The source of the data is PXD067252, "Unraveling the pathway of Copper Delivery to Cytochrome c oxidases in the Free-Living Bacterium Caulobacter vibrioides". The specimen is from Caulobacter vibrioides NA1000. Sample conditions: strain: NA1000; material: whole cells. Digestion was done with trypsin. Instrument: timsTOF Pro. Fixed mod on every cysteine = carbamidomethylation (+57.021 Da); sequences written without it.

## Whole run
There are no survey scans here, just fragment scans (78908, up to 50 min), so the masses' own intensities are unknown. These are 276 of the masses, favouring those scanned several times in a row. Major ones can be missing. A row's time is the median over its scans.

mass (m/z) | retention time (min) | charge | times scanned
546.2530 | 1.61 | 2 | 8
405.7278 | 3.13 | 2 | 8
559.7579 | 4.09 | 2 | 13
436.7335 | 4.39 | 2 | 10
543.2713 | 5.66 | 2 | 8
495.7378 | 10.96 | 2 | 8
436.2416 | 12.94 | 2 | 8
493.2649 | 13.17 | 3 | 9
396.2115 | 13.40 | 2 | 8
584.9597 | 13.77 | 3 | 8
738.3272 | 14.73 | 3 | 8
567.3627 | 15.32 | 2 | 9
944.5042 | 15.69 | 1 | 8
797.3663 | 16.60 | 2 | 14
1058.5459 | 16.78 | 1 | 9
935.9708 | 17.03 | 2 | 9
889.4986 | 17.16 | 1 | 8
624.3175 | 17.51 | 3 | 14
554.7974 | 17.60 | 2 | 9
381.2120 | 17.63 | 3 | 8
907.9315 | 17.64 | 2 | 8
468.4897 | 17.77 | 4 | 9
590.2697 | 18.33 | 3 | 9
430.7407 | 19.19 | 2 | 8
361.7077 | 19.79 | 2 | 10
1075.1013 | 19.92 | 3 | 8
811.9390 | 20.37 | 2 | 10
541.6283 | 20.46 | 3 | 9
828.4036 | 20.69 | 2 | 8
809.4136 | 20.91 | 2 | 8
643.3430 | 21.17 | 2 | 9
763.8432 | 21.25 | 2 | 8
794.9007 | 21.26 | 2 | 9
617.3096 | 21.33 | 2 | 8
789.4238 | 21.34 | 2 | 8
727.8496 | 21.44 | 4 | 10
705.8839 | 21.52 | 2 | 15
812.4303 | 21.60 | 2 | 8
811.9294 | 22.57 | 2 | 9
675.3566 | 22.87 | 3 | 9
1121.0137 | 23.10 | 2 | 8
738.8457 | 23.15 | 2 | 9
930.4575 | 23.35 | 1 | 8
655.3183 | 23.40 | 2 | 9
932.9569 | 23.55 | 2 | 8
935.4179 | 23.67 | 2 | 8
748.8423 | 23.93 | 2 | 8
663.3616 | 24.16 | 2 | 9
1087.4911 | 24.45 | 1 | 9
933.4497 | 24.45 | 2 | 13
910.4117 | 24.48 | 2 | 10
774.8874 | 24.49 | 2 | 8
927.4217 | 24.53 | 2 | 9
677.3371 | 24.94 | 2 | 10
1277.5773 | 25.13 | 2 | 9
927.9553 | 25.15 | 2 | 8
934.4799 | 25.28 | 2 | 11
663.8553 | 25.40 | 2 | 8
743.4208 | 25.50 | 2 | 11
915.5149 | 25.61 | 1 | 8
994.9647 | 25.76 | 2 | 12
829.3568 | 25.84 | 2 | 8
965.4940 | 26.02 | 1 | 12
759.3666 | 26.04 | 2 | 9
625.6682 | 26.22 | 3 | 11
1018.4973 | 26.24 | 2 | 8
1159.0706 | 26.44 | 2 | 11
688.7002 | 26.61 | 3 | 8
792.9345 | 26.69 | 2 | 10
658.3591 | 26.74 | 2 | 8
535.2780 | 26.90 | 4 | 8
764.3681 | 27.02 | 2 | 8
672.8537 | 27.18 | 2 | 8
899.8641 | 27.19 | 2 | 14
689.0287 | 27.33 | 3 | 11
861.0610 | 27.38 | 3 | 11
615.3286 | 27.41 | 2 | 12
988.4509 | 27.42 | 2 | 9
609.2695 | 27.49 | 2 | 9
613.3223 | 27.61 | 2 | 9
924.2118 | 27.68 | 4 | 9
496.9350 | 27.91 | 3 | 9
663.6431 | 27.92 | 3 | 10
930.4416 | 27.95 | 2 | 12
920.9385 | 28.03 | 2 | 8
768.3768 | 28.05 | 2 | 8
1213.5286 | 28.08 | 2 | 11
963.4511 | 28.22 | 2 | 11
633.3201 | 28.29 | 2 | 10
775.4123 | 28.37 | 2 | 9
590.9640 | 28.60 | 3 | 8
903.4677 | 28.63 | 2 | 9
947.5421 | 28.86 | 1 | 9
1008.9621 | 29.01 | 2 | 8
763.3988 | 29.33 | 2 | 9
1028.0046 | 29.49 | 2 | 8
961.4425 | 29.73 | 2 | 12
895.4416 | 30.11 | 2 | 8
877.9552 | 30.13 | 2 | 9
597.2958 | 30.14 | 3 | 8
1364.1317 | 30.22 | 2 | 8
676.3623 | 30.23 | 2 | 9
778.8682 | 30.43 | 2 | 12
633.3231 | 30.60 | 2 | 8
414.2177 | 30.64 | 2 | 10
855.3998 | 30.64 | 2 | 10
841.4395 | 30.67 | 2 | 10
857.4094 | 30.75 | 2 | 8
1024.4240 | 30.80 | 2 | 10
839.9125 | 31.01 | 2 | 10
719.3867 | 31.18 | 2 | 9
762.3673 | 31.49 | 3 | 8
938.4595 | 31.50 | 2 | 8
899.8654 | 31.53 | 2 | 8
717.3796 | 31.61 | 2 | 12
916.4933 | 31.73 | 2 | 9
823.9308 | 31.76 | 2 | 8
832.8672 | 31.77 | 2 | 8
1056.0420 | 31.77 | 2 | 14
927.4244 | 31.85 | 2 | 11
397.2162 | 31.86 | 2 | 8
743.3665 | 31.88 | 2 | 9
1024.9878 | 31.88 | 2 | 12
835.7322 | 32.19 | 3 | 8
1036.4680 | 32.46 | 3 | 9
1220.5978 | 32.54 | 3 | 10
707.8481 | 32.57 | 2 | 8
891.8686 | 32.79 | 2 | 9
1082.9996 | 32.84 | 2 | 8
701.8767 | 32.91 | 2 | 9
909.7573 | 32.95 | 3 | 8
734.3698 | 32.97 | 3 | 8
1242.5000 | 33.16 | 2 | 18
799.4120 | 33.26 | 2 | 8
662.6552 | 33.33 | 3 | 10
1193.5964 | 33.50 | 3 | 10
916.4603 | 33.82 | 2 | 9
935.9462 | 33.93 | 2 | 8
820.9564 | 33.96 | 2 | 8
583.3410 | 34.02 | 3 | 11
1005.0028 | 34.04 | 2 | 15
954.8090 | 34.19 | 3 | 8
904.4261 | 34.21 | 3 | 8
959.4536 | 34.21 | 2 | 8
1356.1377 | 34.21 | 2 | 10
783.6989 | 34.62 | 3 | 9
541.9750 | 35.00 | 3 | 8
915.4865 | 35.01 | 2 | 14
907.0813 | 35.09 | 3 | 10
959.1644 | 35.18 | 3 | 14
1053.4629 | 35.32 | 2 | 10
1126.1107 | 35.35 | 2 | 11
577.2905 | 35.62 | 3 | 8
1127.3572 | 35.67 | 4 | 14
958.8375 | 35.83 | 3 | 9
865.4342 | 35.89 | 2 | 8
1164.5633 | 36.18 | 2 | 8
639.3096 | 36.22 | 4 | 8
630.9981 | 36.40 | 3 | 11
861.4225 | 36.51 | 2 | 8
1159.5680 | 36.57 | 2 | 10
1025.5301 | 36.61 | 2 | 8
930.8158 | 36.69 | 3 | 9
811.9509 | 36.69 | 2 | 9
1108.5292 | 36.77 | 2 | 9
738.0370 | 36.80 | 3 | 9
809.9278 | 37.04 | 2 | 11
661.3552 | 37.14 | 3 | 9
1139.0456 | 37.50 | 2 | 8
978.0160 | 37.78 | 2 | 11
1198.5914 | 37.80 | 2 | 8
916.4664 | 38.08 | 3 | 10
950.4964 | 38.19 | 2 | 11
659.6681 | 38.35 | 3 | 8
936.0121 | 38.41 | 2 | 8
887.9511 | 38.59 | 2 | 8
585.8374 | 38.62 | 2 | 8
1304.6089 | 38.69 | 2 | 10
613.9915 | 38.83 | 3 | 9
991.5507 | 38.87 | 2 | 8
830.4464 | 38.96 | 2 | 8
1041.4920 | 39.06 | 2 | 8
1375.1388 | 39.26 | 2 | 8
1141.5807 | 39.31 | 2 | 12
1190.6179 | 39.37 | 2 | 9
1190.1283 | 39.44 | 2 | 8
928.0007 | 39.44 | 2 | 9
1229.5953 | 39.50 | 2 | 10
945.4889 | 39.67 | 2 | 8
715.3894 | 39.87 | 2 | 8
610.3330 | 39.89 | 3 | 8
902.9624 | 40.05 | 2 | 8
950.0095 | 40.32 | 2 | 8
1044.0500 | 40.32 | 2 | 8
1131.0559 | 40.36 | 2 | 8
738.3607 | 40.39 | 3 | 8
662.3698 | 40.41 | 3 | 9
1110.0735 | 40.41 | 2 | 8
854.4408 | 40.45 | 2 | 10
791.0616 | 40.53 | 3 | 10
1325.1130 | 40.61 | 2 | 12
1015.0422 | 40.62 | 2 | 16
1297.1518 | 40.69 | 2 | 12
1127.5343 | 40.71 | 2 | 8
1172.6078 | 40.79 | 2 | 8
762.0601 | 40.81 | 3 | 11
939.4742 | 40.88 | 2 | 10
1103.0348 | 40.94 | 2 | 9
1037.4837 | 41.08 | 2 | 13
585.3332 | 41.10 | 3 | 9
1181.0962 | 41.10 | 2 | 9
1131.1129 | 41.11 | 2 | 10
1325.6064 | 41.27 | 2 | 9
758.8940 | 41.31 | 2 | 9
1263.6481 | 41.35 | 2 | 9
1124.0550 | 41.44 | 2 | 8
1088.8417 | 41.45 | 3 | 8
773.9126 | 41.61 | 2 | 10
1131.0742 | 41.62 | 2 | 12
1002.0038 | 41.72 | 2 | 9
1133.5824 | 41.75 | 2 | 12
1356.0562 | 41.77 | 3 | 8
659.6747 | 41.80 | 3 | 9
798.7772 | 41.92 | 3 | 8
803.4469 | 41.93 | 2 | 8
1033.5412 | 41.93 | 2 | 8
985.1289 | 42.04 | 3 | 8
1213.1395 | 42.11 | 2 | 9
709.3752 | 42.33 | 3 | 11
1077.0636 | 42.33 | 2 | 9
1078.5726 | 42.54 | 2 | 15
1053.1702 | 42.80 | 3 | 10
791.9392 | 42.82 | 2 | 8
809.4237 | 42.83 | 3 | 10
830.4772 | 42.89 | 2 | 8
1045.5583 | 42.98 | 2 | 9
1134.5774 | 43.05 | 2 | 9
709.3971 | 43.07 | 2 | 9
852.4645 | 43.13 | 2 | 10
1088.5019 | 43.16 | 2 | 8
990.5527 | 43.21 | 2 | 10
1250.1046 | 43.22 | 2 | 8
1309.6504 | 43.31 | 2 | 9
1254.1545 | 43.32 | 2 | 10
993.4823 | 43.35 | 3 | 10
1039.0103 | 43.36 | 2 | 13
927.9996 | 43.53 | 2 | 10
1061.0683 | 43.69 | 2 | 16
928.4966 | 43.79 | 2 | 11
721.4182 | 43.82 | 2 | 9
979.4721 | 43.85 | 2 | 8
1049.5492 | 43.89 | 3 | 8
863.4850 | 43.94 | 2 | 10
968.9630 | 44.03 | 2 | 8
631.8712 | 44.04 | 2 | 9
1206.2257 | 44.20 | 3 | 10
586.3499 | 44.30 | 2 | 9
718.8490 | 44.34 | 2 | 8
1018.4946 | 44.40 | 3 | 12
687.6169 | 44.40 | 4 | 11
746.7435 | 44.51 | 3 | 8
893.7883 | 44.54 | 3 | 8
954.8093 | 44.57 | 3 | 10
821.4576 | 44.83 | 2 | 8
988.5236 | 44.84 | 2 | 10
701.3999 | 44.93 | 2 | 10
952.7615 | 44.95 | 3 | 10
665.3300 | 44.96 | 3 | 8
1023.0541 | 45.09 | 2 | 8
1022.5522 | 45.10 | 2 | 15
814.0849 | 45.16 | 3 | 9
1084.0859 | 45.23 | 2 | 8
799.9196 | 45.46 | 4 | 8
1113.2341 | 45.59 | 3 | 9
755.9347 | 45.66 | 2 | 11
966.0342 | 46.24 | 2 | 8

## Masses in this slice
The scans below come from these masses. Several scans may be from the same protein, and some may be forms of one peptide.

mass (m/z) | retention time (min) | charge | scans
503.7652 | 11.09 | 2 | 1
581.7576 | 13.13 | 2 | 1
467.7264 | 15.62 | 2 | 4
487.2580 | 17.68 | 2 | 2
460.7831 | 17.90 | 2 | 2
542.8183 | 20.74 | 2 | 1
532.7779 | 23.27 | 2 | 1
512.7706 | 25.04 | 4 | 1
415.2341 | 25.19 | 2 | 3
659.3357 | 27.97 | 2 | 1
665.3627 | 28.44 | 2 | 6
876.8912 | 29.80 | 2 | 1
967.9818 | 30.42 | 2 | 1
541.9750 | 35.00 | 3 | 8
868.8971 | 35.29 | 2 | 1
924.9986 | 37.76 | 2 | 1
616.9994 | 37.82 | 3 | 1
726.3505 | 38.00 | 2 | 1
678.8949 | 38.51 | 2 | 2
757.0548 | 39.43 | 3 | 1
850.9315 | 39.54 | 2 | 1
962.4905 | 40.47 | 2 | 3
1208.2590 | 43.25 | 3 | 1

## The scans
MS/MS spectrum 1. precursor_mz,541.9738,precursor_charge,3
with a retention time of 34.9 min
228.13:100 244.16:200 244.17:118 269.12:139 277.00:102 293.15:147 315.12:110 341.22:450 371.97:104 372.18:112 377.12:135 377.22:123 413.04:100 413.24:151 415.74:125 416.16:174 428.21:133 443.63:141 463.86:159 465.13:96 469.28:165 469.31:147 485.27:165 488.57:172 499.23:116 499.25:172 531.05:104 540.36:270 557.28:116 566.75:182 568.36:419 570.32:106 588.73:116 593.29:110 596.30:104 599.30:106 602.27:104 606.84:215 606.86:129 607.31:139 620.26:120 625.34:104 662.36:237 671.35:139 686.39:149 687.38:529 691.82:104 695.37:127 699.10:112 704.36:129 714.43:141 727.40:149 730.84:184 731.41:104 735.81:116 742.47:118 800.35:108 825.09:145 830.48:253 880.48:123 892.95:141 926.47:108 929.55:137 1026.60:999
Likeliest peptide: VALEGQPVVDFKPPK
Reliability: confident
Source protein: Penicillin-binding protein 1A (pbpY, A0A0H3C958)
Fragment matches: 244.17 (y2), 341.22 (y3), 413.24 (b4), 415.74 (y7(2+)), 469.31 (y4), 485.27 (y13(3+)), 662.36 (y12-17(2+)), 686.39 (int(PVVDFK)), 695.37 (b7), 727.40 (y13(2+)), 731.41 (y6), 830.48 (y7), 929.55 (y8), 1026.60 (y9)

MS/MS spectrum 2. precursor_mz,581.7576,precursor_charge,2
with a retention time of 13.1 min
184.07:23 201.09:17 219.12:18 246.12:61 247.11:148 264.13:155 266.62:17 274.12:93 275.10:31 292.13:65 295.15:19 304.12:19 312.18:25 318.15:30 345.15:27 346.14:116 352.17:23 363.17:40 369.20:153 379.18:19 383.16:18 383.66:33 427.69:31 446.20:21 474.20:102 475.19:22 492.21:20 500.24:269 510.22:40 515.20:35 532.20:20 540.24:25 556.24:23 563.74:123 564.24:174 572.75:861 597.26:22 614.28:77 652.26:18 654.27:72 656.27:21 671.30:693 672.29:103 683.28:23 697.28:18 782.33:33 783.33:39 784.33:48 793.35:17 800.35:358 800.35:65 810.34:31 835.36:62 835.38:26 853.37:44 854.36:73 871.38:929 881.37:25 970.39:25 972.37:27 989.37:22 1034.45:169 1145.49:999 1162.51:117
Likeliest peptide: QYAEGNMGHR
Reliability: probable
Fragment matches: 201.09 (int(AE)), 264.13 (a2), 274.12 (b2-18), 275.10 (b2-17), 292.13 (b2), 295.15 (y2-17), 312.18 (y2), 346.14 (b3-17), 363.17 (b3), 369.20 (y3), 427.69 (y8-17(2+)), 474.20 (b4-18), 475.19 (b4-17), 492.21 (b4), 500.24 (y4), 532.20 (b5-17), 572.75 (prec-18(2+)), 597.26 (y5-17), 614.28 (y5), 654.27 (y6-17), 671.30 (y6), 782.33 (y7-18), 783.33 (y7-17), 800.35 (y7), 853.37 (y8-18), 854.36 (y8-17), 871.38 (y8), 970.39 (b9-18), 1034.45 (y9), 1162.51 (prec)

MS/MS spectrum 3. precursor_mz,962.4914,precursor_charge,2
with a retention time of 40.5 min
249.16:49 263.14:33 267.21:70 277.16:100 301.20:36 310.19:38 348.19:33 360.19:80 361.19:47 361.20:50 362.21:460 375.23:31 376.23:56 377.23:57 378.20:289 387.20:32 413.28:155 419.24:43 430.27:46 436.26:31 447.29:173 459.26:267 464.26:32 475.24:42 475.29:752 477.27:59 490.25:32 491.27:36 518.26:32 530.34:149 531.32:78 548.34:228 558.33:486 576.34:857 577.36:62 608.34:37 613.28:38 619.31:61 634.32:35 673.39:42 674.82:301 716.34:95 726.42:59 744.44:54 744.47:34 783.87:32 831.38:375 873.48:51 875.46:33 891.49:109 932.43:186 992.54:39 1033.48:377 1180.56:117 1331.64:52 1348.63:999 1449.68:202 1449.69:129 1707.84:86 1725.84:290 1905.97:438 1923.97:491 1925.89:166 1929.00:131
Likeliest peptide: VVYLTPAFTTPDEDLSR
Reliability: confident
Source protein: Adenosylmethionine-8-amino-7-oxononanoate aminotransferase (bioA, A0A0H3C742)
Fragment matches: 249.16 (int(YL-28)), 263.14 (int(VY)), 277.16 (int(YL)), 360.19 (int(YLT-18)), 362.21 (b3), 375.23 (y3), 376.23 (int(VYL)), 378.20 (int(YLT)), 447.29 (a4), 475.29 (b4), 477.27 (int(VYLT)), 490.25 (y4), 518.26 (int(PAFTT)), 548.34 (a5), 558.33 (b5-18), 576.34 (b5), 619.31 (y5), 673.39 (b6), 674.82 (y12(2+)), 716.34 (y13-18(2+)), 726.42 (b7-18), 744.44 (b7), 831.38 (y7), 873.48 (b8-18), 891.49 (b8), 932.43 (y8), 992.54 (b9), 1033.48 (y9), 1180.56 (y10), 1348.63 (y12), 1449.68 (y13), 1707.84 (y15-18), 1725.84 (y15), 1923.97 (prec)

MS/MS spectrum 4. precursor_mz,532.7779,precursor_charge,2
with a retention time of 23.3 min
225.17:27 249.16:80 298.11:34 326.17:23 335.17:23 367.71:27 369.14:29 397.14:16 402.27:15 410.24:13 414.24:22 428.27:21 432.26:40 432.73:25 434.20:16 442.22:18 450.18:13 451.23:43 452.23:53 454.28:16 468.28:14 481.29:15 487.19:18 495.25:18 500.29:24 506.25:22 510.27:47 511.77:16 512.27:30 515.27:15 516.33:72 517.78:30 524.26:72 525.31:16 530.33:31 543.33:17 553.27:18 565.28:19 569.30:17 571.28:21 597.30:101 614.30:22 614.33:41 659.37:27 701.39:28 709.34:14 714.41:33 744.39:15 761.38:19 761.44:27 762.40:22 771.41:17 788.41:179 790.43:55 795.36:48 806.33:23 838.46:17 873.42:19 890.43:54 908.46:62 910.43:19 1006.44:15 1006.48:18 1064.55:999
Likeliest peptide: RLSAADFER
Reliability: confident
Source protein: Polar flagellum positioning protein pflI (pflI, A0A0H3CB90)
Fragment matches: 410.24 (b4-18), 428.27 (b4), 434.20 (y3-17), 451.23 (y3), 481.29 (b5-18), 524.26 (prec-17(2+)), 597.30 (b6-17), 614.33 (b6), 761.38 (b7), 795.36 (y7), 873.42 (b8-17), 890.43 (b8), 908.46 (y8), 1064.55 (prec)

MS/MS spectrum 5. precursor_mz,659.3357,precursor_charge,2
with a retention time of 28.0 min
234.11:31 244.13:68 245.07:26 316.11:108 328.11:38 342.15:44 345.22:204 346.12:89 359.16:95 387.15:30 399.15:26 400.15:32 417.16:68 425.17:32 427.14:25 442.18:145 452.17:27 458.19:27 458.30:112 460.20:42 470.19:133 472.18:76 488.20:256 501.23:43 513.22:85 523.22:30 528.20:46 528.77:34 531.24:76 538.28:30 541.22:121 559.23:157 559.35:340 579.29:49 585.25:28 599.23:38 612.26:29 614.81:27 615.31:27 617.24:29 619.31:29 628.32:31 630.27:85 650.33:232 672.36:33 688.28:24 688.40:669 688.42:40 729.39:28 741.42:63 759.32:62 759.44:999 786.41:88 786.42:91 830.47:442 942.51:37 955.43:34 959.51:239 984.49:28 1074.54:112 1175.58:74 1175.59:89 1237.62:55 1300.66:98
Likeliest peptide: AATDEAAETLAVR
Reliability: confident
Source protein: Polar flagellum positioning protein pflI (pflI, A0A0H3CB90)
Fragment matches: 244.13 (b3), 245.07 (int(DE)), 316.11 (int(DEA)), 328.11 (int(TDE-18)), 345.22 (y3), 346.12 (int(TDE)), 359.16 (b4), 387.15 (int(DEAA)), 417.16 (int(ATDE)), 458.30 (y4), 460.20 (a5), 470.19 (b5-18), 488.20 (b5), 528.77 (y10-18(2+)), 531.24 (a6), 541.22 (b6-18), 559.23 (b6), 559.35 (y5), 579.29 (y11-18(2+)), 612.26 (b7-18), 614.81 (y12-18(2+)), 615.31 (y12-18(2+) iso1), 630.27 (b7), 650.33 (prec-18(2+)), 688.40 (y6), 741.42 (y7-18), 759.32 (b8), 759.44 (y7), 830.47 (y8), 955.43 (b10-18), 959.51 (y9), 1074.54 (y10), 1175.59 (y11)

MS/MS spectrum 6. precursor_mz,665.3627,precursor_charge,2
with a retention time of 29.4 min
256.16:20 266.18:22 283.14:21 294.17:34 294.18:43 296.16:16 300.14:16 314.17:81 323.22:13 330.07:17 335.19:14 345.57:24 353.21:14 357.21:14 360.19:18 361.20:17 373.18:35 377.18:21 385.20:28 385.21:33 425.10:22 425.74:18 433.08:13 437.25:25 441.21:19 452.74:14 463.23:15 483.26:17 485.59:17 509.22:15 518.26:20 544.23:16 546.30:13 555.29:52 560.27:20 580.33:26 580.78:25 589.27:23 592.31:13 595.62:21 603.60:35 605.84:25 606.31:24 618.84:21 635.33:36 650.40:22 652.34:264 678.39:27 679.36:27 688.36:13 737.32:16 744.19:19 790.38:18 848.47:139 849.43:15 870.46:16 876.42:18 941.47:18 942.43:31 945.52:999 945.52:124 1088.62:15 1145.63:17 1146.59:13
Likeliest peptide: AIEAPPVPPPGER
Reliability: probable
Source protein: Polar flagellum positioning protein pflI (pflI, A0A0H3CB90)
Fragment matches: 294.18 (int(PPV)), 296.16 (b3-18), 314.17 (b3), 385.21 (b4), 441.21 (y4-17), 555.29 (y5), 652.34 (y6), 678.39 (b7), 848.47 (y8), 945.52 (y9)

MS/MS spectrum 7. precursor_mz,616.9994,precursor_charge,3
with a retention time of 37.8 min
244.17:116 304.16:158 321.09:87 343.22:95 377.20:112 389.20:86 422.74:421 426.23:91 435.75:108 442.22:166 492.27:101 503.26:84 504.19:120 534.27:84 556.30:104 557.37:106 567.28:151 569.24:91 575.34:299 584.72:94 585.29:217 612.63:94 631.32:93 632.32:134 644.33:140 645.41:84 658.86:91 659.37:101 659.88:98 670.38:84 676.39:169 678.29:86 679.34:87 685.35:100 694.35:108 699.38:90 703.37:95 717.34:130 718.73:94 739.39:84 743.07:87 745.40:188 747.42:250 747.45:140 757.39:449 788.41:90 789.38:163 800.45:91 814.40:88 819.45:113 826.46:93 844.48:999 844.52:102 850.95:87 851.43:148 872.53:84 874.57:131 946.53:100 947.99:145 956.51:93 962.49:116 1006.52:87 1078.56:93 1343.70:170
Likeliest peptide: AMIKPSEFTPATSDLLK
Reliability: probable
Source protein: Probable coniferyl aldehyde dehydrogenase (calB, Q9A777)
Fragment matches: 422.74 (y8(2+)), 503.26 (b9(2+)), 575.34 (y5), 585.29 (int(PATSDL)), 659.37 (y6-17), 676.39 (y6), 694.35 (y13-18(2+)), 703.37 (y13(2+)), 739.39 (b7-18), 747.42 (y7), 757.39 (b7), 826.46 (y8-18), 844.48 (y8)

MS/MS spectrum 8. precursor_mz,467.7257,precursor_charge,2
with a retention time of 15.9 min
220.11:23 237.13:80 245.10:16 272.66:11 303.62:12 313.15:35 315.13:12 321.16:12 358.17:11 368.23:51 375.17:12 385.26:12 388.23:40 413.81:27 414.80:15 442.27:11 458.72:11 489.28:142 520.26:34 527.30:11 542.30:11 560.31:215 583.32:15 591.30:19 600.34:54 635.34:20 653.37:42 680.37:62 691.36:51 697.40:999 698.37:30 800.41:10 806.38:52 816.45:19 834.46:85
Likeliest peptide: GADMATAAAR
Reliability: confident
Source protein: Probable coniferyl aldehyde dehydrogenase (calB, Q9A777)
Fragment matches: 375.17 (int(MATA)), 388.23 (y4), 458.72 (prec-18(2+)), 489.28 (y5), 542.30 (y6-18), 560.31 (y6), 691.36 (y7), 806.38 (y8)

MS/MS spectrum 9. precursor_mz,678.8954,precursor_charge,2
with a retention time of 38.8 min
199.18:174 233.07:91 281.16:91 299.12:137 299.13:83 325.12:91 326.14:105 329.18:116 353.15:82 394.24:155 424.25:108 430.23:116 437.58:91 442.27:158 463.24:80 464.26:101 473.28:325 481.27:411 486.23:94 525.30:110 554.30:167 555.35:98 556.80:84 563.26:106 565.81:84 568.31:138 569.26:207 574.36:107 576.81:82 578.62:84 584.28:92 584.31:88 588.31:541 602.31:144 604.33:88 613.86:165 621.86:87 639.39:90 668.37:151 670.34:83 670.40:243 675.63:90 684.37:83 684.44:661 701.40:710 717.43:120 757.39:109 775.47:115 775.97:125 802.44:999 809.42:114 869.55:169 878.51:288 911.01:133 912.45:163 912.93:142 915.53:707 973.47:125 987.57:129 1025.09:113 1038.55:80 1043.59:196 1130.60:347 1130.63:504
Likeliest peptide: ILSGALTLDGGALR
Reliability: confident
Source protein: FtsZ-localized protein C (fzlC, A0A0H3C3S1)
Fragment matches: 199.18 (a2), 329.18 (int(LSGA)), 424.25 (b5-18), 442.27 (b5), 473.28 (y5), 555.35 (b6), 556.80 (y12-18(2+)), 565.81 (y12(2+)), 588.31 (y6), 684.37 (y7-17), 701.40 (y7), 802.44 (y8), 915.53 (y9), 1043.59 (y11), 1130.63 (y12)

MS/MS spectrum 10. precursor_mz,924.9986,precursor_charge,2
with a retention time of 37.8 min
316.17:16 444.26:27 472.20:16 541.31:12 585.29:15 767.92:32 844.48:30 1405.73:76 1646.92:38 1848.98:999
Likeliest peptide: AMIKPSEFTPATSDLLK
Reliability: probable
Source protein: Probable coniferyl aldehyde dehydrogenase (calB, Q9A777)
Fragment matches: 316.17 (b3), 444.26 (b4), 541.31 (b5), 844.48 (y8), 1405.73 (y13), 1646.92 (y15), 1848.98 (prec)

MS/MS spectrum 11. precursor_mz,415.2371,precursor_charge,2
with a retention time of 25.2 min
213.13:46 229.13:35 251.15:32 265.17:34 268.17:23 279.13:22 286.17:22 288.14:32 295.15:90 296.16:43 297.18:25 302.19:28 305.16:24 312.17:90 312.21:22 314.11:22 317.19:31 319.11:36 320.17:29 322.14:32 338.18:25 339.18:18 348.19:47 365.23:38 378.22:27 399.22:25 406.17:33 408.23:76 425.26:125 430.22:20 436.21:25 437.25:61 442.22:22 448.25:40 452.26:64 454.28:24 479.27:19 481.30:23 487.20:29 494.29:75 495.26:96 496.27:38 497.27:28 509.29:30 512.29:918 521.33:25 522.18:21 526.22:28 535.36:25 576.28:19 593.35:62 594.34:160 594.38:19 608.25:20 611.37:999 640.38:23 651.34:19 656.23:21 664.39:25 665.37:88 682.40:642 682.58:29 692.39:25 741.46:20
Likeliest peptide: FAVSLHR
Reliability: confident
Source protein: FtsZ-localized protein C (fzlC, A0A0H3C3S1)
Fragment matches: 251.15 (int(LH)), 295.15 (y2-17), 297.18 (y5-18(2+)), 312.17 (y2), 408.23 (y3-17), 425.26 (y3), 437.25 (int(VSLH)), 494.29 (y4-18), 495.26 (y4-17), 512.29 (y4), 593.35 (y5-18), 594.34 (y5-17), 611.37 (y5), 664.39 (y6-18), 665.37 (y6-17), 682.40 (y6)

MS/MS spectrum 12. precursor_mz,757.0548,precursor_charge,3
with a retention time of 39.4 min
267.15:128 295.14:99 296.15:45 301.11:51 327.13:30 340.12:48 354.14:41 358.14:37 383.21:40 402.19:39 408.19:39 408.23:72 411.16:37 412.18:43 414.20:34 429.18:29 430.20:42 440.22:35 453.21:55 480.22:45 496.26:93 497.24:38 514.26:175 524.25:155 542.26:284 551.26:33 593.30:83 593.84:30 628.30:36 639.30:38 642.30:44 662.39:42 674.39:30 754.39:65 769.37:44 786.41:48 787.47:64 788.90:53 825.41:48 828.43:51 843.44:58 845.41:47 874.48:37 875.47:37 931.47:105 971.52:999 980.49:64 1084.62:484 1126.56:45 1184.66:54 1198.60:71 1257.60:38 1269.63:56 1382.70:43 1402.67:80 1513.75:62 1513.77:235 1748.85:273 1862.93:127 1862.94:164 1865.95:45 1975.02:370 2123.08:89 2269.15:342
Likeliest peptide: FFILGDGHLAAFHGGETVGPAR
Reliability: probable
Source protein: FtsZ-localized protein C (fzlC, A0A0H3C3S1)
Fragment matches: 267.15 (a2), 295.14 (b2), 383.21 (y4-17), 408.23 (b3), 769.37 (y8-17), 786.41 (y8), 788.90 (y16(2+)), 825.41 (y9-18), 843.44 (y9), 931.47 (y19(2+)), 980.49 (y10), 1198.60 (y12), 1269.63 (y13), 1382.70 (y14), 1748.85 (y18), 1975.02 (y20), 2269.15 (prec)

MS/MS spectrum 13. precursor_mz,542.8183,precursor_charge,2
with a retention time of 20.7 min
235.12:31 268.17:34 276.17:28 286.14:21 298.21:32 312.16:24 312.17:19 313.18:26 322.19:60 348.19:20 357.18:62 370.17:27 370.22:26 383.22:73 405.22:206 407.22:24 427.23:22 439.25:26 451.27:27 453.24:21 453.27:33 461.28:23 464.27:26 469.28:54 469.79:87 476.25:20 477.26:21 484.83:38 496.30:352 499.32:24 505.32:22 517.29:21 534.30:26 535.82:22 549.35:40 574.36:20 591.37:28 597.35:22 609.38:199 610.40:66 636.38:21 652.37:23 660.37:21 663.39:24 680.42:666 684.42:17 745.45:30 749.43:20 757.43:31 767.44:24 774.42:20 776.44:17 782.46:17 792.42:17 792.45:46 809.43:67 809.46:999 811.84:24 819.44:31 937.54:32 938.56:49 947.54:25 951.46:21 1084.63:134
Likeliest peptide: FKEAILAHR
Reliability: confident
Source protein: Penicillin-binding protein 1A (pbpY, A0A0H3C958)
Fragment matches: 276.17 (b2), 312.17 (y2), 322.19 (int(LAH)), 383.22 (y3), 405.22 (b3), 469.28 (y8(2+)), 476.25 (b4), 496.30 (y4), 534.30 (prec-17(2+)), 609.38 (y5), 663.39 (y6-17), 680.42 (y6), 792.42 (y7-17), 809.46 (y7), 937.54 (y8), 1084.63 (prec)

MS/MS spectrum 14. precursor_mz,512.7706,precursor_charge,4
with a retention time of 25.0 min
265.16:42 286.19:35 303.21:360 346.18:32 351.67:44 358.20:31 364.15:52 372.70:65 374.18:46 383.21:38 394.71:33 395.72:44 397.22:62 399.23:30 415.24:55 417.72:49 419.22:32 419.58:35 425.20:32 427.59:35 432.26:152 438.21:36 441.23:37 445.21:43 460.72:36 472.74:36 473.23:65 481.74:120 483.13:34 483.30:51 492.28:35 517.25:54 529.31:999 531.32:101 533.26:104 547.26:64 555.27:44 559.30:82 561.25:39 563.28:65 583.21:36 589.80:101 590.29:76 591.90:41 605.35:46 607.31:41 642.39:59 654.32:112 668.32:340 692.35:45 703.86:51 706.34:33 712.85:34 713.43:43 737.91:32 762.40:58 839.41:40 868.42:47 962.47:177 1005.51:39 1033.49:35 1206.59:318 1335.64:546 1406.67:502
Likeliest peptide: TKWLIINSPSNPSGGAYSR
Reliability: possible
Source protein: Aminotransferase (CCNA_01603, A0A0H3C8I0), if the peptide is right
Fragment matches: 265.16 (b4(2+)), 529.31 (b4), 642.39 (b5), 1406.67 (y14)

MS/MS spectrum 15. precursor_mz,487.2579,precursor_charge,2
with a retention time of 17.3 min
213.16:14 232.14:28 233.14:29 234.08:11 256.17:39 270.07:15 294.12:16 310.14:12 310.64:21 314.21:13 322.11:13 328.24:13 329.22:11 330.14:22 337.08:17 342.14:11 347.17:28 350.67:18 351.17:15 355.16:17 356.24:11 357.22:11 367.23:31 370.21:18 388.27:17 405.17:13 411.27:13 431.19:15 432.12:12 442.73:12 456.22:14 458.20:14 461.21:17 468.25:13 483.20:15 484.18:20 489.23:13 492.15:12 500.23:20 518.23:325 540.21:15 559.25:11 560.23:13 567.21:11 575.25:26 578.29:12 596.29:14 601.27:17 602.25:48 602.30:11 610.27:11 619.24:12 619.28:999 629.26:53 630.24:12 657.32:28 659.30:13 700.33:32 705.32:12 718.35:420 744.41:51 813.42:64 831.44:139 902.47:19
Likeliest peptide: AALVTGNDGR
Reliability: confident
Source protein: Penicillin-binding protein 1A (pbpY, A0A0H3C958)
Fragment matches: 213.16 (int(LV)), 256.17 (b3), 310.14 (y6(2+)), 314.21 (int(LVT)), 330.14 (y3-17), 347.17 (y3), 350.67 (y7-18(2+)), 442.73 (y9-18(2+)), 461.21 (y4), 518.23 (y5), 601.27 (y6-18), 602.25 (y6-17), 619.28 (y6), 700.33 (y7-18), 718.35 (y7), 813.42 (y8-18), 831.44 (y8), 902.47 (y9)

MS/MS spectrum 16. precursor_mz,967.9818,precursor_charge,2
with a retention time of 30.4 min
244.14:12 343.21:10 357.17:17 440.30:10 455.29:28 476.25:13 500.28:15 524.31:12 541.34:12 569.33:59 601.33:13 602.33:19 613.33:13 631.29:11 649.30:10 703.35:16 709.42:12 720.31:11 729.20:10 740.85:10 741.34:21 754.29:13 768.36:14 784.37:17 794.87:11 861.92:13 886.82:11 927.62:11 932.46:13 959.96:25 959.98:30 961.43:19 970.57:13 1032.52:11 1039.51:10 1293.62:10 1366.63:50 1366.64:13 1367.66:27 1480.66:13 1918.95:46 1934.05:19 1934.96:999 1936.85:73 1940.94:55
Likeliest peptide: VIEINPAGEDLSQQEHR
Reliability: possible
Source protein: Probable coniferyl aldehyde dehydrogenase (calB, Q9A777), if the peptide is right
Fragment matches: 455.29 (b4), 569.33 (b5), 740.85 (y13(2+)), 784.37 (y6), 1366.63 (y12), 1480.66 (y13), 1934.96 (prec)

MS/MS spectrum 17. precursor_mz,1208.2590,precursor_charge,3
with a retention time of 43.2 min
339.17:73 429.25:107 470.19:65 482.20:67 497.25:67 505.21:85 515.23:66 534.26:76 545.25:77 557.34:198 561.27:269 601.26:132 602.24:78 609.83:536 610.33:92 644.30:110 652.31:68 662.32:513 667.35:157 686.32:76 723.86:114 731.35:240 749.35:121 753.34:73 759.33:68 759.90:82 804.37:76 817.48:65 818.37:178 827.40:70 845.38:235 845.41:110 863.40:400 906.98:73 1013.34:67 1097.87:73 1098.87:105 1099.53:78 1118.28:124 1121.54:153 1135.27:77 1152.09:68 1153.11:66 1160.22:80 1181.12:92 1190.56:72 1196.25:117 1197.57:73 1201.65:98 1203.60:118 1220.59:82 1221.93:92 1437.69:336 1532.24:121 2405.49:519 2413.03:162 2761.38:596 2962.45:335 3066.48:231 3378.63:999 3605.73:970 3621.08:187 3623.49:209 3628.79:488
Likeliest peptide: MISQTTSNPCSISQWAALEALN(+0.98)GTQDFIKPNAK
Reliability: likely
Alternatives: MISQTTSNPCSISQWAALEALNGTQ(+0.98)DFIKPNAK, unlikely
Source protein: Aminotransferase (CCNA_01603, A0A0H3C8I0)
Fragment matches under the best match: 429.25 (y4), 557.34 (y5), 561.27 (b5), 609.83 (y11(2+)), 644.30 (b6-18), 662.32 (b6), 667.35 (y12(2+)), 731.35 (b7-18), 749.35 (b7), 845.38 (b8-18), 863.40 (b8), 906.98 (y17-18(2+)), 1152.09 (y21(2+)), 1437.69 (y26(2+)), 3066.48 (b28), 3378.63 (y31)

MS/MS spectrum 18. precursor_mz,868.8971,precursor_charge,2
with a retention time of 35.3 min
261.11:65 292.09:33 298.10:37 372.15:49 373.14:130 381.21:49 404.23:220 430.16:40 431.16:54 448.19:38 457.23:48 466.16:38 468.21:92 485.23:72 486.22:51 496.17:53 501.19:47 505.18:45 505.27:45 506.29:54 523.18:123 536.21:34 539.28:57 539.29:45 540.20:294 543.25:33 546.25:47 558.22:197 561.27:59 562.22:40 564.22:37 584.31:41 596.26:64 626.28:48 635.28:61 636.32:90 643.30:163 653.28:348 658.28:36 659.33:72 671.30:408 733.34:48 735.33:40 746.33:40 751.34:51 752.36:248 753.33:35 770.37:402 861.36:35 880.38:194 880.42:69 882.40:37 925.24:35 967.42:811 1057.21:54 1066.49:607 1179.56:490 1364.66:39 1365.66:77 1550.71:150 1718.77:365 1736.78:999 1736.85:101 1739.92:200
Likeliest peptide: GEGEGQIVSEDMTWAK
Reliability: confident
Source protein: Penicillin-binding protein 1A (pbpY, A0A0H3C958)
Fragment matches: 372.15 (int(GEGQ)), 373.14 (b4), 404.23 (y3), 430.16 (b5), 505.27 (y4), 540.20 (b6-18), 558.22 (b6), 636.32 (y5), 643.30 (a7), 653.28 (b7-18), 671.30 (b7), 733.34 (y6-18), 751.34 (y6), 752.36 (b8-18), 753.33 (b8-17), 770.37 (b8), 880.38 (y7), 967.42 (y8), 1066.49 (y9), 1179.56 (y10), 1364.66 (y12), 1550.71 (y14), 1736.78 (prec)

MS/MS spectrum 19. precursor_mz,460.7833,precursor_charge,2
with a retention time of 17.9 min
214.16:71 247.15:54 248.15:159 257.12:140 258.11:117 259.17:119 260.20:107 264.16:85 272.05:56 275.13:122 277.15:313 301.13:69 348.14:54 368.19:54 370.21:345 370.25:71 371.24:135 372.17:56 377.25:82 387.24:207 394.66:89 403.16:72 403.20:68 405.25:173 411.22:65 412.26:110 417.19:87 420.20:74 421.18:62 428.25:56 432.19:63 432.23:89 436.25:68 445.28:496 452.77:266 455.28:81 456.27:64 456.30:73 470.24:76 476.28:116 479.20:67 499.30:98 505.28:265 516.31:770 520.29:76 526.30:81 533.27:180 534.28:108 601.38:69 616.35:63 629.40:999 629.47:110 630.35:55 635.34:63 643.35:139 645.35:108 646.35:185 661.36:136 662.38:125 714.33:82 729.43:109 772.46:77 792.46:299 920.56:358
Likeliest peptide: KYLAGQIK
Reliability: confident
Source protein: Probable coniferyl aldehyde dehydrogenase (calB, Q9A777)
Fragment matches: 260.20 (y2), 370.21 (int(LAGQ)), 370.25 (y3-18), 377.25 (a3), 387.24 (b3-18), 405.25 (b3), 428.25 (y4-17), 445.28 (y4), 476.28 (b4), 516.31 (y5), 629.40 (y6), 643.35 (b6-18), 661.36 (b6), 792.46 (y7), 920.56 (prec)

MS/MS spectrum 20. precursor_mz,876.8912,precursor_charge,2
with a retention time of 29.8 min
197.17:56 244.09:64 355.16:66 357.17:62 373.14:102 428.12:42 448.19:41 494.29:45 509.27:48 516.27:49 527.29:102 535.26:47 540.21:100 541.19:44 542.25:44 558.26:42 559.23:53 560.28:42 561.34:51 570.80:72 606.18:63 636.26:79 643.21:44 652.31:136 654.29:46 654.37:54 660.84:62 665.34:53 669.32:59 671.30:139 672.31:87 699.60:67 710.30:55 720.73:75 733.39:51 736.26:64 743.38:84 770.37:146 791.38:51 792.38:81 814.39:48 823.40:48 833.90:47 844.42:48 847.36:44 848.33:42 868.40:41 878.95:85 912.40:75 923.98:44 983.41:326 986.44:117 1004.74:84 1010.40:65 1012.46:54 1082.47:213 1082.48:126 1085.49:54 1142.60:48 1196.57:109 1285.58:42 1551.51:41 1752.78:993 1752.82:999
Compared with scan 18, this peptide measures about 15.99 Da heavier. Recurring here: that scan's b4, b7 and b8. Moved by the same mass: that scan's y5 to 652.31, y8 to 983.41, y9 to 1082.48.
Likeliest peptide: GEGEGQIVSEDM(+15.99)TWAK
Reliability: probable
Source protein: Penicillin-binding protein 1A (pbpY, A0A0H3C958)
Fragment matches: 244.09 (b3), 373.14 (b4), 540.21 (b6-18), 541.19 (b6-17), 652.31 (y5), 671.30 (b7), 770.37 (b8), 983.41 (y8), 986.44 (b10), 1082.48 (y9), 1752.78 (prec)

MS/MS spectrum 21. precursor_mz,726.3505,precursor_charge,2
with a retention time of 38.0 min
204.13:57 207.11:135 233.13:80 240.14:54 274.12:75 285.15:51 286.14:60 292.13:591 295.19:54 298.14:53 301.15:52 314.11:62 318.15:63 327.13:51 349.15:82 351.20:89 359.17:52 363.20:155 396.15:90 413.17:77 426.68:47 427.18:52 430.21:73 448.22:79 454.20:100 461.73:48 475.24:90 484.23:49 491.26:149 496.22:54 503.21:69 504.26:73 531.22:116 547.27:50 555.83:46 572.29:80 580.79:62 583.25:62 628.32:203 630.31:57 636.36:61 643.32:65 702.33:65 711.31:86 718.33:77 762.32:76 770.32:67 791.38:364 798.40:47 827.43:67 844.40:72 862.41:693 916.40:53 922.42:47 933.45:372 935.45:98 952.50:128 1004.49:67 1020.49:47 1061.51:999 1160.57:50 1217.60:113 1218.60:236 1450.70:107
Likeliest peptide: SFGVGAAAYNYFGK
Reliability: confident
Source protein: Penicillin-binding protein 1A (pbpY, A0A0H3C958)
Fragment matches: 207.11 (a2), 274.12 (b3-18), 285.15 (int(GVGA)), 292.13 (b3), 351.20 (y3), 430.21 (b5-18), 448.22 (b5), 572.29 (b7-18), 580.79 (y11(2+)), 628.32 (y5), 643.32 (b8-18), 791.38 (y6), 862.41 (y7), 933.45 (y8), 1004.49 (y9), 1061.51 (y10), 1160.57 (y11), 1217.60 (y12)

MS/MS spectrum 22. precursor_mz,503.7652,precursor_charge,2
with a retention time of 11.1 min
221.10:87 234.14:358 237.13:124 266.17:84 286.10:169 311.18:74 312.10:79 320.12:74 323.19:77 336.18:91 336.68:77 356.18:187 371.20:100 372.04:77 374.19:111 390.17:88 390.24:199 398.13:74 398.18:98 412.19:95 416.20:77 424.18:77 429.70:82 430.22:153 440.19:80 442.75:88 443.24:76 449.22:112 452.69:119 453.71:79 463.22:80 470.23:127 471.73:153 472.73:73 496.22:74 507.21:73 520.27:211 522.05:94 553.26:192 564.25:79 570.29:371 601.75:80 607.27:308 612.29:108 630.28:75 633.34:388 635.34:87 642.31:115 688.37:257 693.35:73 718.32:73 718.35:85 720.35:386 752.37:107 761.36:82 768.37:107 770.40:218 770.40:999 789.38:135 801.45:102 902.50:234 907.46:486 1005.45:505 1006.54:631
Likeliest peptide: VHHLACAAK
Reliability: confident
Source protein: FtsZ-localized protein C (fzlC, A0A0H3C3S1)
Fragment matches: 237.13 (b2), 356.18 (b3-18), 374.19 (b3), 416.20 (int(LACA)), 449.22 (y4), 633.34 (y6), 718.35 (b6), 770.40 (y7), 789.38 (b7), 907.46 (y8)

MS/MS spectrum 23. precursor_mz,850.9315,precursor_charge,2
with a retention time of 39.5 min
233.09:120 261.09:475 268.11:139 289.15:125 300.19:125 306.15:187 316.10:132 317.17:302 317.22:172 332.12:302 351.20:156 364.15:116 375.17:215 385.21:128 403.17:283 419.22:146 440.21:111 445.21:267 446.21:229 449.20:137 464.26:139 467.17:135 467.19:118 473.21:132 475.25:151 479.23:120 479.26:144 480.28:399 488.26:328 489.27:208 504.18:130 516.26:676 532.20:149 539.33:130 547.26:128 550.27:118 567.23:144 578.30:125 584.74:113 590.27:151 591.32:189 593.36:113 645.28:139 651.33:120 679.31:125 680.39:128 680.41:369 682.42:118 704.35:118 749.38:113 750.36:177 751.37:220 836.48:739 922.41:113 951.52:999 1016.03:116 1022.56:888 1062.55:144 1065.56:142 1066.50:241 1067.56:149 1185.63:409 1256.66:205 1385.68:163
Likeliest peptide: AIMEAYADGVSLYVAK
Reliability: confident
Source protein: Penicillin acylase (CCNA_01077, A0A0H3C741)
Fragment matches: 300.19 (y3-17), 306.15 (int(AYA)), 317.22 (y3), 445.21 (b4), 480.28 (y4), 488.26 (a5), 516.26 (b5), 593.36 (y5), 679.31 (b6), 680.41 (y6), 750.36 (b7), 836.48 (y8), 922.41 (b9), 951.52 (y9), 1022.56 (y10), 1185.63 (y11), 1256.66 (y12), 1385.68 (y13)

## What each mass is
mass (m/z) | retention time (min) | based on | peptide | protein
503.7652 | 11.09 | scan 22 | VHHLACAAK | fzlC
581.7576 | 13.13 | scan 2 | QYAEGNMGHR | -
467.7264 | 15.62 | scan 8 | GADMATAAAR | calB
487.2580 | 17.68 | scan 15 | AALVTGNDGR | pbpY
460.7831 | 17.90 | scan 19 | KYLAGQIK | calB
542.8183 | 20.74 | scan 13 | FKEAILAHR | pbpY
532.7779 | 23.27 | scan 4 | RLSAADFER | pflI
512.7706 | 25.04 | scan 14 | TKWLIINSPSNPSGGAYSR (only a guess) | Aminotransferase (A0A0H3C8I0), if the peptide is right
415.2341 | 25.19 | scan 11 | FAVSLHR | fzlC
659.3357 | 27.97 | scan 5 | AATDEAAETLAVR | pflI
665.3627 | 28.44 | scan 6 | AIEAPPVPPPGER | pflI
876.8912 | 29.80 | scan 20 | GEGEGQIVSEDM(+15.99)TWAK | pbpY
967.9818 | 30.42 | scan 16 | VIEINPAGEDLSQQEHR (uncertain) | calB, if the peptide is right
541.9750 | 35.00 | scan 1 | VALEGQPVVDFKPPK | pbpY
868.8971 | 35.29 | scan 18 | GEGEGQIVSEDMTWAK | pbpY
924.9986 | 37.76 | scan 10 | AMIKPSEFTPATSDLLK | calB
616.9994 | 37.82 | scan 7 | AMIKPSEFTPATSDLLK | calB
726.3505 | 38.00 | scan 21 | SFGVGAAAYNYFGK | pbpY
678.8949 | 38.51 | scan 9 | ILSGALTLDGGALR | fzlC
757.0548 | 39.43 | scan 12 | FFILGDGHLAAFHGGETVGPAR | fzlC
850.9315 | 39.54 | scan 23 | AIMEAYADGVSLYVAK | Penicillin acylase (A0A0H3C741)
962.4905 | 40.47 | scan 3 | VVYLTPAFTTPDEDLSR | bioA
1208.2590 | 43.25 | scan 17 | MISQTTSNPCSISQWAALEALN(+0.98)GTQDFIKPNAK (site uncertain) | Aminotransferase (A0A0H3C8I0)

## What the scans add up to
- Scans 1, 13, 15, 18, 20 and 21: 5 peptides of Penicillin-binding protein 1A (pbpY, A0A0H3C958). These scans cover residues 150-158, 182-195, 358-367, 373-388 and 711-725 of its 789 residues.
- Scans 4, 5 and 6: 3 peptides of Polar flagellum positioning protein pflI (pflI, A0A0H3CB90). These scans cover residues 63-75 and 113-134 of its 194 residues.
- Scans 7, 8, 10 and 19: 3 peptides of Probable coniferyl aldehyde dehydrogenase (calB, Q9A777). These scans cover residues 151-167, 238-247 and 477-484 of its 485 residues. Scan 16 may belong here too.
- Scans 9, 11, 12 and 22: 4 peptides of FtsZ-localized protein C (fzlC, A0A0H3C3S1). These scans cover residues 73-86, 103-109, 155-163 and 288-309 of its 576 residues.